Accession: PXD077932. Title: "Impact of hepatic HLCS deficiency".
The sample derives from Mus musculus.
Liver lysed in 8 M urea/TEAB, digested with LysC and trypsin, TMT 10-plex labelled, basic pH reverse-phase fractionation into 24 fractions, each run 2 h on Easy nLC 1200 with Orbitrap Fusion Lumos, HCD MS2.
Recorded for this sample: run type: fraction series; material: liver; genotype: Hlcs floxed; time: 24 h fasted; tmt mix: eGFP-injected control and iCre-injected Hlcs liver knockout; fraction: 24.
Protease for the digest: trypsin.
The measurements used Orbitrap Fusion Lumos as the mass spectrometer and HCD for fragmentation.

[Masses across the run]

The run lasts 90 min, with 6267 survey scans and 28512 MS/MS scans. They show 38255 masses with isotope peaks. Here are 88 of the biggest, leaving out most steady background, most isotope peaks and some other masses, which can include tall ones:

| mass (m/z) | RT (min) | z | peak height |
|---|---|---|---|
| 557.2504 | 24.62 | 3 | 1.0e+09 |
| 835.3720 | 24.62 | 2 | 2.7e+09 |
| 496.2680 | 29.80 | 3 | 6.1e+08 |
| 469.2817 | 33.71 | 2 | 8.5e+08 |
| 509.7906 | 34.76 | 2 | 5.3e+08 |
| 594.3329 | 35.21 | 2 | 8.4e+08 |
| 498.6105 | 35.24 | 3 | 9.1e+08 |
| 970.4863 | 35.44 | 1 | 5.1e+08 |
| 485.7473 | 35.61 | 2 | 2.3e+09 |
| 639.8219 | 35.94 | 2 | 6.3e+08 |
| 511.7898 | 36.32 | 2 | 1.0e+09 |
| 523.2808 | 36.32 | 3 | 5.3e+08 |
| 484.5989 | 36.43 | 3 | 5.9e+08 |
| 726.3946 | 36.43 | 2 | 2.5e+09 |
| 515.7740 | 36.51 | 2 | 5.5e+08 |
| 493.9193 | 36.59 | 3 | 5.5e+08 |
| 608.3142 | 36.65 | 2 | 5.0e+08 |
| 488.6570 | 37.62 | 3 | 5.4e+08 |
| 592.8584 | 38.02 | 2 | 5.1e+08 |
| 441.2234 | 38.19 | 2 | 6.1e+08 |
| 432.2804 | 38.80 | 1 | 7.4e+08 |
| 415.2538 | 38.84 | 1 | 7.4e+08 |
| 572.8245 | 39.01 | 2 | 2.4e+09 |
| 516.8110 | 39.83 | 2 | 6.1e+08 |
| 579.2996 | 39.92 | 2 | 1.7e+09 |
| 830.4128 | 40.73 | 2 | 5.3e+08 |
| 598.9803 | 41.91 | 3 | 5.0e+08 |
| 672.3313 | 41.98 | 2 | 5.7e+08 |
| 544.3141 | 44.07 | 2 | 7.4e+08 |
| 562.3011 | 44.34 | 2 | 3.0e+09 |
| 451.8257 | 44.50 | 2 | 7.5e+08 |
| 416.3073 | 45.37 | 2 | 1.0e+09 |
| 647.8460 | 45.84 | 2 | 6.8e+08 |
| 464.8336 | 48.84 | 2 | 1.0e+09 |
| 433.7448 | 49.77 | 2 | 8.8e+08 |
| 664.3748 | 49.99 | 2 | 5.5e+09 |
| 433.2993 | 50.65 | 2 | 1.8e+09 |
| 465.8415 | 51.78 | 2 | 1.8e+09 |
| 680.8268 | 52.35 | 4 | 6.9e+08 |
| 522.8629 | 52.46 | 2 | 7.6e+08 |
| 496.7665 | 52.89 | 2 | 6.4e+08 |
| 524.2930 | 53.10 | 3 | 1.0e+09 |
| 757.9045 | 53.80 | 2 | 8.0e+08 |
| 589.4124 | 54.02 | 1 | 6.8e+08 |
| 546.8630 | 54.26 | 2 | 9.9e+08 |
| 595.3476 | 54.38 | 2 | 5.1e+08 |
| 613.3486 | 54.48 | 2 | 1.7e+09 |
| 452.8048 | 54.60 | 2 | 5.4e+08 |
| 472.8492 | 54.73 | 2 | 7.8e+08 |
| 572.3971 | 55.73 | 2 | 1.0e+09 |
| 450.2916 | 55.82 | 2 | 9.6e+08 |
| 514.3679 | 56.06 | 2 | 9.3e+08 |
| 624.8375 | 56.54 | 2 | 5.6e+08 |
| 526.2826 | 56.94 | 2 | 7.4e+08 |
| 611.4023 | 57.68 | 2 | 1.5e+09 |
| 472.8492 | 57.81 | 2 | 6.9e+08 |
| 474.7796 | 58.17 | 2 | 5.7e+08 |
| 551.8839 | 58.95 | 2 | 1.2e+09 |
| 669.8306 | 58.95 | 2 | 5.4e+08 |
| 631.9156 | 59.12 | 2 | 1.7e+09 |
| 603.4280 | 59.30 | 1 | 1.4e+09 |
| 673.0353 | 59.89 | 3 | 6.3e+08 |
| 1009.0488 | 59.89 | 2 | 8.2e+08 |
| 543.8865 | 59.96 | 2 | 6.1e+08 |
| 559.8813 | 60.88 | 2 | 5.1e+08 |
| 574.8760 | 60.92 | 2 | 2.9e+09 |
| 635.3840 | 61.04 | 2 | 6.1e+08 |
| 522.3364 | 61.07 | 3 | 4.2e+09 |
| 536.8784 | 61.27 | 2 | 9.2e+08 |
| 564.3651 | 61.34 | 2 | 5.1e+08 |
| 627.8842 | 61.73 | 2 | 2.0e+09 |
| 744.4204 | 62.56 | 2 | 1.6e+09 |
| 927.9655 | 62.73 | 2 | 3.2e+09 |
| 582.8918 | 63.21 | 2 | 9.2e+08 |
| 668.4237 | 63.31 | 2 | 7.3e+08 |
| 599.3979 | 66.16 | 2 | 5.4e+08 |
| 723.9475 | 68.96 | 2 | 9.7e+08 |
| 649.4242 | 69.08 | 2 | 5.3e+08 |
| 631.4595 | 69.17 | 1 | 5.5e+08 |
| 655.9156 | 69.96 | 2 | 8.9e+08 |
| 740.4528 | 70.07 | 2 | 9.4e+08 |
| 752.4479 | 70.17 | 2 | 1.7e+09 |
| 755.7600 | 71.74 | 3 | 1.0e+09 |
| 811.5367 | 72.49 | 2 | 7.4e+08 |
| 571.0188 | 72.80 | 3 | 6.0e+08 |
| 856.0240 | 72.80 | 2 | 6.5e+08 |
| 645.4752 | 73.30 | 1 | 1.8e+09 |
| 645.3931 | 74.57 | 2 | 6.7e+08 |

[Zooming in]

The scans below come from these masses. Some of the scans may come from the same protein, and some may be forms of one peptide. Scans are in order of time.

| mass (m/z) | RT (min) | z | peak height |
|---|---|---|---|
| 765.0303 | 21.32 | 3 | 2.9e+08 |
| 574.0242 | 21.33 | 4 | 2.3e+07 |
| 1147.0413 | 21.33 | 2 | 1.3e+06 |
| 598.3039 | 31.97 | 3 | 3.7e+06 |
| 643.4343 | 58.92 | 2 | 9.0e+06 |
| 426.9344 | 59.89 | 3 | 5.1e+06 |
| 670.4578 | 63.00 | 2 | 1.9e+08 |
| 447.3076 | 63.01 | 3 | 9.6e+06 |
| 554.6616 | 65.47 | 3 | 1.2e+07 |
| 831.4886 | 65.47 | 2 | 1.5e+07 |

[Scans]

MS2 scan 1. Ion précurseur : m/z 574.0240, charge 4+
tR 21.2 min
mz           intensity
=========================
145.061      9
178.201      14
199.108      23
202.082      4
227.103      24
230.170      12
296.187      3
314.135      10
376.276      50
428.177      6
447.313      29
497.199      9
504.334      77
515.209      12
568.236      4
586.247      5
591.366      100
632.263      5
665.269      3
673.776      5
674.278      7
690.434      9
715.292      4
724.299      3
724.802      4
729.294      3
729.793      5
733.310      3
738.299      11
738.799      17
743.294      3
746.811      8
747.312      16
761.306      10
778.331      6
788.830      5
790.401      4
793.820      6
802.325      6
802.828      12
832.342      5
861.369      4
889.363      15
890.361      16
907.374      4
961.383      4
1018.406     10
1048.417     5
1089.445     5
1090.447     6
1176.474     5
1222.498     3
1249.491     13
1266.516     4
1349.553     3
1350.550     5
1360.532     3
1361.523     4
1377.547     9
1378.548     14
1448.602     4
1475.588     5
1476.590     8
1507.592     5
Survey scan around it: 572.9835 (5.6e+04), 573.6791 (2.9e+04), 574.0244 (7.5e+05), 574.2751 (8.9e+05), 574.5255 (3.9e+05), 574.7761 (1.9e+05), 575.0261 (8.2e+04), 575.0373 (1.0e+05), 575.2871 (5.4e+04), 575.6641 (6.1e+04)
Matched peaks: {"y(1)": 376.276, "y(2)": 447.313, "y(3)": 504.334, "y(4)": 591.366, "y(4)^2+": 296.187, "y(5)": 690.434, "b(2)": 227.103, "b(3)": 314.135, "b(4)": 428.177, "b(5)": 515.209, "b(6)": 586.247, "b(7)": 715.292, "b(13)^2+": 673.776, "b(14)": 1475.588, "b(14)^2+": 738.299, "b(15)^2+": 802.325, "b(5)-18": 497.199, "b(6)-18": 568.236, "b(13)-17^2+": 665.269, "b(14)-18^2+": 729.294, "b(15)-17^2+": 793.820, "a(2)": 199.108, "internal-GS": 145.061, "internal-SN": 202.082, "intact tag": 230.170, "b(13)^2+ isotope": 674.278, "b(14)-18^2+ isotope": 729.793, "b(14)^2+ isotope": 738.799, "b(15)^2+ isotope": 802.828, "b(14) isotope": 1476.590}
Ranked matches:
1) PESNSAEGSDRSEEQVSGAK[TMT6plex], 99%

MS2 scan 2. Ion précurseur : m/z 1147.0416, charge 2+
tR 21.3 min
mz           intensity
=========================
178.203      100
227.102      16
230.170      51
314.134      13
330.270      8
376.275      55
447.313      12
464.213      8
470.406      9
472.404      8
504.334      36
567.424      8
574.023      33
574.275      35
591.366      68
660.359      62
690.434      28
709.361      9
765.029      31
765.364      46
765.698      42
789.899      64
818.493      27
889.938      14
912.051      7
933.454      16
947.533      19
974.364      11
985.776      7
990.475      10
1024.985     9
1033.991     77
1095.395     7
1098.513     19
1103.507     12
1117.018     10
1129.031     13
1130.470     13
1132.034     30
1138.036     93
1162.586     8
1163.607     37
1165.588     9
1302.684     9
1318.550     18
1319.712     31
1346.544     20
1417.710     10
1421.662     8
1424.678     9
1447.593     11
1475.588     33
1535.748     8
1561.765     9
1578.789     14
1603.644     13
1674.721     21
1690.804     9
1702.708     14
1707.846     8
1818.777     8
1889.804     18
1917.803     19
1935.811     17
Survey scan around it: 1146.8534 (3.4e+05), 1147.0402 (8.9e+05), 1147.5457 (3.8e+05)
The same neutral mass as scan 1, in a different charge state and at about the same time. Recurring here: that scan's b(2), b(3), b(14), y(1), y(2), y(3), y(4) and y(5).
Matched peaks: {"y(1)": 376.275, "y(2)": 447.313, "y(3)": 504.334, "y(4)": 591.366, "y(5)": 690.434, "y(6)": 818.493, "y(7)": 947.533, "y(9)": 1163.607, "y(10)": 1319.712, "y(10)^2+": 660.359, "y(13)": 1578.789, "y(13)^2+": 789.899, "y(14)": 1707.846, "y(15)^2+": 889.938, "y(16)^2+": 933.454, "y(17)^2+": 990.475, "y(18)^2+": 1033.991, "y(19)^2+": 1098.513, "b(2)": 227.102, "b(3)": 314.134, "b(10)": 974.364, "b(11)": 1130.470, "b(13)": 1346.544, "b(14)": 1475.588, "b(15)": 1603.644, "b(16)": 1702.708, "b(19)": 1917.803, "y(10)-17": 1302.684, "y(11)-17": 1417.710, "y(11)-17^2+": 709.361, "y(13)-17": 1561.765, "y(14)-17": 1690.804, "y(18)-18^2+": 1024.985, "a(13)": 1318.550, "a(14)": 1447.593, "a(16)": 1674.721, "a(19)": 1889.804, "precursor-18^2+": 1138.036, "intact tag": 230.170}
Ranked matches:
1) PESNSAEGSDRSEEQVSGAK[TMT6plex], 99%

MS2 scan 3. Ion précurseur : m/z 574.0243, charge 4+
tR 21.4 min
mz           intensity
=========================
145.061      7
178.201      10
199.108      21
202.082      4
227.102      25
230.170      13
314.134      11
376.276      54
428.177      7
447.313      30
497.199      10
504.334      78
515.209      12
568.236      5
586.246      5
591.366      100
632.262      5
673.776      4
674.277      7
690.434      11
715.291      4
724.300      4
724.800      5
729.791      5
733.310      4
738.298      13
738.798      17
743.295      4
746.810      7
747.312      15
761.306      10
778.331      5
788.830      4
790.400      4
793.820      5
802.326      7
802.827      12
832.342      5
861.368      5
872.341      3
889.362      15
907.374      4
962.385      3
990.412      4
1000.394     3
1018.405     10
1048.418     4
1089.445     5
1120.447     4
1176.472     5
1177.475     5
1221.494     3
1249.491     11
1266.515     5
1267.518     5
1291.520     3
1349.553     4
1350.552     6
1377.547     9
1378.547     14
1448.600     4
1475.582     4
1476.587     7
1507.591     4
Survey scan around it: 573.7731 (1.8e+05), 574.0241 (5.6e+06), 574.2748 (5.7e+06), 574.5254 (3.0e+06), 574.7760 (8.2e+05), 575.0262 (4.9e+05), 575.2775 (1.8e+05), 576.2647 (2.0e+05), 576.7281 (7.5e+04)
The same neutral mass as scan 2, in a different charge state and at about the same time. The peaks in common include that scan's b(2), b(3), b(14), y(1), y(2), y(3), y(4) and y(5).
Matched peaks: {"y(1)": 376.276, "y(2)": 447.313, "y(3)": 504.334, "y(4)": 591.366, "y(5)": 690.434, "b(2)": 227.102, "b(3)": 314.134, "b(4)": 428.177, "b(5)": 515.209, "b(6)": 586.246, "b(7)": 715.291, "b(13)^2+": 673.776, "b(14)": 1475.582, "b(14)^2+": 738.298, "b(15)^2+": 802.326, "b(5)-18": 497.199, "b(6)-18": 568.236, "b(14)-17^2+": 729.791, "b(15)-17^2+": 793.820, "a(2)": 199.108, "internal-GS": 145.061, "internal-SN": 202.082, "intact tag": 230.170, "b(14)^2+ isotope": 738.798, "b(15)^2+ isotope": 802.827, "b(14) isotope": 1476.587}
Ranked matches:
1) PESNSAEGSDRSEEQVSGAK[TMT6plex], 99%

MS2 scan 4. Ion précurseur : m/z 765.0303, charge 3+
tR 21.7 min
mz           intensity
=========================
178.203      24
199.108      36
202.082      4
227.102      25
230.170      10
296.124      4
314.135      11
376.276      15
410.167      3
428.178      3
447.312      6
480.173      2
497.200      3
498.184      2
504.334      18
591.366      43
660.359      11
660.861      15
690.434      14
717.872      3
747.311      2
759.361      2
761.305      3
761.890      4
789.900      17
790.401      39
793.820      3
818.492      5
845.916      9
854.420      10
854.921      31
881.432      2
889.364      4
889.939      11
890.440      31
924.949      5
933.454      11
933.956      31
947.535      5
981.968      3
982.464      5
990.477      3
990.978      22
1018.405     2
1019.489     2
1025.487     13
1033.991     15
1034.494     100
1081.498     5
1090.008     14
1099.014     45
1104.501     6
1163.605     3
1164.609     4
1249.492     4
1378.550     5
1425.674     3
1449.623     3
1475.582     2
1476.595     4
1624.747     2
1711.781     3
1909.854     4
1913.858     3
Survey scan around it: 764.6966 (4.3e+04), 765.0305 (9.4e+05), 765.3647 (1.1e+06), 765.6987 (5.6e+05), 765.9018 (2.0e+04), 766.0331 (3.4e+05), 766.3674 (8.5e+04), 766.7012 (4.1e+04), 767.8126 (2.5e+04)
Same neutral mass as scan 2, in a different charge state and at about the same time. Recurring here: scan 2's y(7), y(9), y(10)^2+, y(13)^2+, y(15)^2+, y(16)^2+, y(17)^2+ and y(18)^2+.
Matched peaks: {"y(1)": 376.276, "y(2)": 447.312, "y(3)": 504.334, "y(4)": 591.366, "y(5)": 690.434, "y(6)": 818.492, "y(7)": 947.535, "y(9)": 1163.605, "y(10)^2+": 660.359, "y(11)^2+": 717.872, "y(13)^2+": 789.900, "y(14)^2+": 854.420, "y(15)^2+": 889.939, "y(16)^2+": 933.454, "y(17)^2+": 990.477, "y(18)^2+": 1033.991, "b(2)": 227.102, "b(3)": 314.135, "b(4)": 428.178, "b(14)": 1475.582, "y(15)-17^2+": 881.432, "y(16)-17^2+": 924.949, "y(17)-17^2+": 981.968, "y(18)-17^2+": 1025.487, "y(19)-17^2+": 1090.008, "b(3)-18": 296.124, "b(4)-18": 410.167, "b(5)-18": 497.200, "b(5)-17": 498.184, "b(15)-17^2+": 793.820, "a(2)": 199.108, "precursor-17^3+": 759.361, "internal-SN": 202.082, "intact tag": 230.170, "y(10)^2+ isotope": 660.861, "y(17)-17^2+ isotope": 982.464, "y(9) isotope": 1164.609, "b(14) isotope": 1476.595}
Ranked matches:
1) PESNSAEGSDRSEEQVSGAK[TMT6plex], 99%

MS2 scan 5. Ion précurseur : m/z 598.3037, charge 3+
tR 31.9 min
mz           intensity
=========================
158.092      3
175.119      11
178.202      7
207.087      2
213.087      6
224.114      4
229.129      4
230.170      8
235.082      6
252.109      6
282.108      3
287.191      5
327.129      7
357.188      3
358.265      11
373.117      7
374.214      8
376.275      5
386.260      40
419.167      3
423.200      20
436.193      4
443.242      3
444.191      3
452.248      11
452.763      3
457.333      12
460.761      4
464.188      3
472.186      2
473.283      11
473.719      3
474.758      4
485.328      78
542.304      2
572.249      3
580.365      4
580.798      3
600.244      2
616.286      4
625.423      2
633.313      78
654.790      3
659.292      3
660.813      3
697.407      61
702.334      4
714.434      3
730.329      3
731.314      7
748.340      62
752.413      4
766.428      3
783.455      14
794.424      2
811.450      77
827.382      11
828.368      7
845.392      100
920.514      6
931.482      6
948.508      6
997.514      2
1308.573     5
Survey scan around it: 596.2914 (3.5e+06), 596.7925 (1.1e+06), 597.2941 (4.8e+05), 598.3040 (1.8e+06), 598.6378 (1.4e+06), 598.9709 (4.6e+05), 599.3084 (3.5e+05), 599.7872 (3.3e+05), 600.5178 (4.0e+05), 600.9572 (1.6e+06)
Matched peaks: {"y(1)": 175.119, "y(4)": 374.214, "y(5)": 473.283, "y(6)": 633.313, "y(7)": 748.340, "y(8)": 845.392, "y(8)^2+": 423.200, "y(12)": 1308.573, "y(12)^2+": 654.790, "b(1)": 287.191, "b(2)": 386.260, "b(3)": 485.328, "b(5)": 697.407, "b(6)": 811.450, "b(7)": 948.508, "b(7)^2+": 474.758, "b(9)^2+": 580.798, "b(10)^2+": 660.813, "y(1)-17": 158.092, "y(2)-17": 229.129, "y(4)-17": 357.188, "y(6)-17": 616.286, "y(7)-17": 731.314, "y(8)-17": 828.368, "b(6)-17": 794.424, "b(7)-17": 931.482, "a(2)": 358.265, "a(3)": 457.333, "a(6)": 783.455, "a(7)": 920.514, "internal-PD": 213.087, "internal-NH-28": 224.114, "internal-NH": 252.109, "internal-PDN": 327.129, "internal-PN[Deamidated]C[Carbamidomethyl]": 373.117, "internal-PDNH": 464.188, "internal-PN[Deamidated]C[Carbamidomethyl]V": 472.186, "internal-PN[Deamidated]C[Carbamidomethyl]VGA": 600.244, "intact tag": 230.170}
Ranked matches:
1) [TMT6plex]-GVVPDNHPN[Deamidated]C[Carbamidomethyl]VGAAR, 99%

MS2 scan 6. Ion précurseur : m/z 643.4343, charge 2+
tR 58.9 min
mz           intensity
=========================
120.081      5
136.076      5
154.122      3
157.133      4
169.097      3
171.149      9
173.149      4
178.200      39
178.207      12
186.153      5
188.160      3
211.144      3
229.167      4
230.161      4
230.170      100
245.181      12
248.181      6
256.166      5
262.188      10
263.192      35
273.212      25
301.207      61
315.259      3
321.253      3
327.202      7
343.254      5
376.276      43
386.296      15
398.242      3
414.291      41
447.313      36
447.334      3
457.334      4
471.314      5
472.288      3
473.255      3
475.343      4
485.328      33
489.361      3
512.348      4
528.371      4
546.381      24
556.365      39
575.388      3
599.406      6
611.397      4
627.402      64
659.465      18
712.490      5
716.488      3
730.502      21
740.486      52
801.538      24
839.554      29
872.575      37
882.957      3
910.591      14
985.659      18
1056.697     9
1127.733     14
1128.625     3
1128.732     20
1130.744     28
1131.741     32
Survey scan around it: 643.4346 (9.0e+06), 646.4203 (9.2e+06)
Matched peaks: {"y(1)": 376.276, "y(2)": 447.313, "y(3)": 546.381, "y(4)": 659.465, "y(5)": 730.502, "y(6)": 801.538, "y(7)": 872.575, "y(8)": 985.659, "b(1)": 301.207, "b(2)": 414.291, "b(3)": 485.328, "b(4)": 556.365, "b(5)": 627.402, "b(6)": 740.486, "b(7)": 839.554, "b(8)": 910.591, "y(3)-18": 528.371, "a(1)": 273.212, "a(2)": 386.296, "a(3)": 457.334, "a(5)": 599.406, "a(6)": 712.490, "internal-IAA": 256.166, "internal-IAAA": 327.202, "intact tag": 230.170}
Ranked matches:
1) [TMT6plex]-AIAAALVAK[TMT6plex], 99%

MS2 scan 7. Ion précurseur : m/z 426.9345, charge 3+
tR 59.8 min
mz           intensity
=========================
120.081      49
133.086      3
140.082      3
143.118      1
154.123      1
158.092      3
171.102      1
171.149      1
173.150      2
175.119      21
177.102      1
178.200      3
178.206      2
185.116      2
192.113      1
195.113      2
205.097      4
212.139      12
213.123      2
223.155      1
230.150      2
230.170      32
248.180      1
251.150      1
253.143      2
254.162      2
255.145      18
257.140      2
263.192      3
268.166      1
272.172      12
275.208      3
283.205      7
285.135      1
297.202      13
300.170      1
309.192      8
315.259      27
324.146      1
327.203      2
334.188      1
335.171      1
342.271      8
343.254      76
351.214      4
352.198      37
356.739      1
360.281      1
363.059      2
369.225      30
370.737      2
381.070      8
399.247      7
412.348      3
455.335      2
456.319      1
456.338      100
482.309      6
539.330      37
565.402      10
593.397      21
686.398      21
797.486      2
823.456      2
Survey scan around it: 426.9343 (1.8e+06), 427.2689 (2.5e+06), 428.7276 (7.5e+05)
Matched peaks: {"y(1)": 175.119, "y(2)": 272.172, "y(3)": 369.225, "y(3)^2+": 185.116, "y(4)": 482.309, "y(5)": 539.330, "y(6)": 686.398, "y(7)": 823.456, "b(1)": 343.254, "b(2)": 456.338, "b(3)": 593.397, "b(3)^2+": 297.202, "b(4)^2+": 370.737, "b(5)": 797.486, "b(5)^2+": 399.247, "y(1)-17": 158.092, "y(2)-18": 254.162, "y(2)-17": 255.145, "y(3)-18": 351.214, "y(3)-17": 352.198, "a(1)": 315.259, "a(3)": 565.402, "internal-FG-28": 177.102, "internal-PP": 195.113, "internal-FG": 205.097, "internal-LH-28": 223.155, "internal-LH": 251.150, "internal-HF-28": 257.140, "internal-GLP": 268.166, "internal-HF": 285.135, "imm F": 120.081, "intact tag": 230.170}
Ranked matches:
1) [TMT6plex]-ILHFGLPPR, 99%

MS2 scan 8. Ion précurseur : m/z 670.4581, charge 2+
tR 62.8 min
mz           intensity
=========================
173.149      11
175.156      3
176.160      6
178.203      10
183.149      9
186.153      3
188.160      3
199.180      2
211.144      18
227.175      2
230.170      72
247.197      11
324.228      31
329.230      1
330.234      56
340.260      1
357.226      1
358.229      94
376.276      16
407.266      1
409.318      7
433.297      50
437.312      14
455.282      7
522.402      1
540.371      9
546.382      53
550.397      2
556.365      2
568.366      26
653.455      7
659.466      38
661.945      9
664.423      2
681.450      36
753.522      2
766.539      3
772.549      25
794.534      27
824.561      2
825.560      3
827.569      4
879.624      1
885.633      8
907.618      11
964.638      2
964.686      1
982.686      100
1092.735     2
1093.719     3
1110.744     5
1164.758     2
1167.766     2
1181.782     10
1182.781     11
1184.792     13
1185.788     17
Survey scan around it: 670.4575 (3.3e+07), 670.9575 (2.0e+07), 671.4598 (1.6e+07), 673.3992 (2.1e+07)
Matched peaks: {"y(1)": 376.276, "y(2)": 433.297, "y(3)": 546.382, "y(4)": 659.466, "y(4)^2+": 330.234, "y(5)": 772.549, "y(6)": 885.633, "y(7)": 982.686, "b(1)": 358.229, "b(2)": 455.282, "b(3)": 568.366, "b(4)": 681.450, "b(5)": 794.534, "b(6)": 907.618, "b(7)": 964.638, "b(4)-17": 664.423, "a(3)": 540.371, "a(4)": 653.455, "a(5)": 766.539, "a(6)": 879.624, "precursor-17^2+": 661.945, "internal-PL-28": 183.149, "internal-LL-28": 199.180, "internal-PL": 211.144, "internal-LL": 227.175, "internal-PLL": 324.228, "internal-LLI": 340.260, "internal-PLLI": 437.312, "internal-PLLII": 550.397, "intact tag": 230.170}
Ranked matches:
1) [TMT6plex]-QPLLIIGK[TMT6plex], 99%

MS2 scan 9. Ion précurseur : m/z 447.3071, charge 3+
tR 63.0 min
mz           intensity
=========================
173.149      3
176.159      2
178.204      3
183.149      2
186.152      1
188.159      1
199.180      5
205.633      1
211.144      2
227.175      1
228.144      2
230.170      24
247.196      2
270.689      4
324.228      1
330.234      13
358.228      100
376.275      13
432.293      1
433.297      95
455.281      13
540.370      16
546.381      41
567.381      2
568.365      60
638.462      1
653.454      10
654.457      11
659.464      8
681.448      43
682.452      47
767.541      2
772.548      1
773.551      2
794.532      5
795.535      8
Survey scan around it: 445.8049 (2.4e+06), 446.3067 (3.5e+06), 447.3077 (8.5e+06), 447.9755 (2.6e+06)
Same neutral mass as scan 8, at another charge and at about the same time. Recurring here: scan 8's b(4), b(5), y(1), y(2), y(3), y(4), y(4)^2+ and y(5).
Matched peaks: {"y(1)": 376.275, "y(2)": 433.297, "y(3)": 546.381, "y(4)": 659.464, "y(4)^2+": 330.234, "y(5)": 772.548, "b(1)": 358.228, "b(2)": 455.281, "b(3)": 568.365, "b(4)": 681.448, "b(5)": 794.532, "a(3)": 540.370, "a(4)": 653.454, "internal-PL-28": 183.149, "internal-LL-28": 199.180, "internal-PL": 211.144, "internal-LL": 227.175, "internal-PLL": 324.228, "intact tag": 230.170}
Ranked matches:
1) [TMT6plex]-QPLLIIGK[TMT6plex], 99%

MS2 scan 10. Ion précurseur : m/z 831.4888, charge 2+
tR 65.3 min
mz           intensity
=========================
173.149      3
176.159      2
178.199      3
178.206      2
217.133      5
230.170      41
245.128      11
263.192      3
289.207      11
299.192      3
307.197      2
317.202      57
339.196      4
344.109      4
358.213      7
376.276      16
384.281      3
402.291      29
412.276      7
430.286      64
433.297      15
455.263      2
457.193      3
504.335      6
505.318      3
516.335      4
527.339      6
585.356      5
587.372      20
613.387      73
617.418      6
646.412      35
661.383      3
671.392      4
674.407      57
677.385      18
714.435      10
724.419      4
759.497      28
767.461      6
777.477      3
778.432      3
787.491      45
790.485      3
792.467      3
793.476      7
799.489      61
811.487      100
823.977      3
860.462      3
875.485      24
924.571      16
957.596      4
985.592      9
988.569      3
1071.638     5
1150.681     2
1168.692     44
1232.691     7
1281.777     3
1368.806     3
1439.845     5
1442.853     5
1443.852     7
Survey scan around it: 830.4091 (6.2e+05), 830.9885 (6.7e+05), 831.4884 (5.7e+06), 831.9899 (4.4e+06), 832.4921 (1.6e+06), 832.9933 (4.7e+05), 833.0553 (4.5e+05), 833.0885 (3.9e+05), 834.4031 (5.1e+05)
Matched peaks: {"y(1)": 376.276, "y(2)": 433.297, "y(4)": 677.385, "y(5)": 778.432, "y(6)": 875.485, "y(7)": 988.569, "y(9)": 1232.691, "b(1)": 317.202, "b(2)": 430.286, "b(3)": 527.339, "b(4)": 674.407, "b(5)": 787.491, "b(7)": 985.592, "y(3)-64": 516.335, "y(4)-64": 613.387, "y(5)-64": 714.435, "y(6)-64": 811.487, "y(7)-64": 924.571, "y(8)-64": 1071.638, "y(9)-64": 1168.692, "y(10)-64": 1281.777, "b(2)-18": 412.276, "a(1)": 289.207, "a(2)": 402.291, "a(4)": 646.412, "a(5)": 759.497, "a(7)": 957.596, "precursor-64^2+": 799.489, "internal-LPF": 358.213, "internal-PFLP": 455.263, "intact tag": 230.170}
Ranked matches:
1) [TMT6plex]-SLPFLPTPM[Oxidation]GK[TMT6plex], 98%

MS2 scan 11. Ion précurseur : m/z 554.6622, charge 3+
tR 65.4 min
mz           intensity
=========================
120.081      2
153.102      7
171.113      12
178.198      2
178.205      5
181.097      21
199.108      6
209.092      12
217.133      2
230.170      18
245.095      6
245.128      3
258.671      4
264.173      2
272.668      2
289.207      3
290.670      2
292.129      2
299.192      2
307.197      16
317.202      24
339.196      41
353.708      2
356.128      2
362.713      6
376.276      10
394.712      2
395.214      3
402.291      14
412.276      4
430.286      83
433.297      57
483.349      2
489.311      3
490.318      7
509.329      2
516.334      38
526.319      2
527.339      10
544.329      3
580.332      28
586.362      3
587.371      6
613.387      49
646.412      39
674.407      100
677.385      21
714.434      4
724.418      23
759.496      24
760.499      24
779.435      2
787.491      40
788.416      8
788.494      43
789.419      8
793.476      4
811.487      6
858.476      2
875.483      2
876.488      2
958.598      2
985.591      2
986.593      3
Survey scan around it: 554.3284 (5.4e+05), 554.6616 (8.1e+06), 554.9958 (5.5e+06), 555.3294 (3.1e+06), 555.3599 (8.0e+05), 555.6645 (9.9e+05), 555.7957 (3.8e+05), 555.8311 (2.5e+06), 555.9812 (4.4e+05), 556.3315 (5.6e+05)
Same neutral mass as scan 10, in a different charge state and at about the same time. Shared peaks include scan 10's b(3), b(4), b(5), b(7), y(1), y(2), y(4) and y(6).
Matched peaks: {"y(1)": 376.276, "y(2)": 433.297, "y(3)": 580.332, "y(3)^2+": 290.670, "y(4)": 677.385, "y(4)^2+": 339.196, "y(6)": 875.483, "b(1)": 317.202, "b(2)": 430.286, "b(3)": 527.339, "b(4)": 674.407, "b(5)": 787.491, "b(7)": 985.591, "y(3)-64": 516.334, "y(3)-64^2+": 258.671, "y(4)-64": 613.387, "y(4)-64^2+": 307.197, "y(5)-64": 714.434, "y(6)-64": 811.487, "b(2)-18": 412.276, "b(3)-18": 509.329, "a(1)": 289.207, "a(2)": 402.291, "a(4)": 646.412, "a(5)": 759.496, "internal-PT-28": 171.113, "internal-PT-18": 181.097, "internal-PT": 199.108, "internal-PF-28": 217.133, "internal-PM[Oxidation]": 245.095, "internal-PF": 245.128, "imm F": 120.081, "intact tag": 230.170}
Ranked matches:
1) [TMT6plex]-SLPFLPTPM[Oxidation]GK[TMT6plex], 99%

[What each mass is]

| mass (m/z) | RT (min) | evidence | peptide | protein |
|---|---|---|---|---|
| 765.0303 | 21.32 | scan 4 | PESNSAEGSDRSEEQVSGAK[TMT6plex] | Hacl1 |
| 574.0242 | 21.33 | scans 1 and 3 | PESNSAEGSDRSEEQVSGAK[TMT6plex] | Hacl1 |
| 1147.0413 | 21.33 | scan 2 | PESNSAEGSDRSEEQVSGAK[TMT6plex] | Hacl1 |
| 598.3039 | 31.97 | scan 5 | [TMT6plex]-GVVPDNHPN[Deamidated]C[Carbamidomethyl]VGAAR | Hacl1 |
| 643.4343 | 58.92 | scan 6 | [TMT6plex]-AIAAALVAK[TMT6plex] | Hacl1 |
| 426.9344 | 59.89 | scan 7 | [TMT6plex]-ILHFGLPPR | Hacl1 |
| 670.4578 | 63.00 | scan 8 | [TMT6plex]-QPLLIIGK[TMT6plex] | Hacl1 |
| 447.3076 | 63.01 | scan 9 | [TMT6plex]-QPLLIIGK[TMT6plex] | Hacl1 |
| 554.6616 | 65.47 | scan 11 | [TMT6plex]-SLPFLPTPM[Oxidation]GK[TMT6plex] | Hacl1 |
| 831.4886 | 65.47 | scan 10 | [TMT6plex]-SLPFLPTPM[Oxidation]GK[TMT6plex] | Hacl1 |

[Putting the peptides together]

- Scans 1, 2, 3, 4, 5, 6, 7, 8, 9, 10 and 11: 6 peptides of 2-hydroxyacyl-CoA lyase 1 (Hacl1, Q9QXE0). These scans cover residues 2-21, 218-225, 244-269, 289-297 and 436-444 of its 581 residues.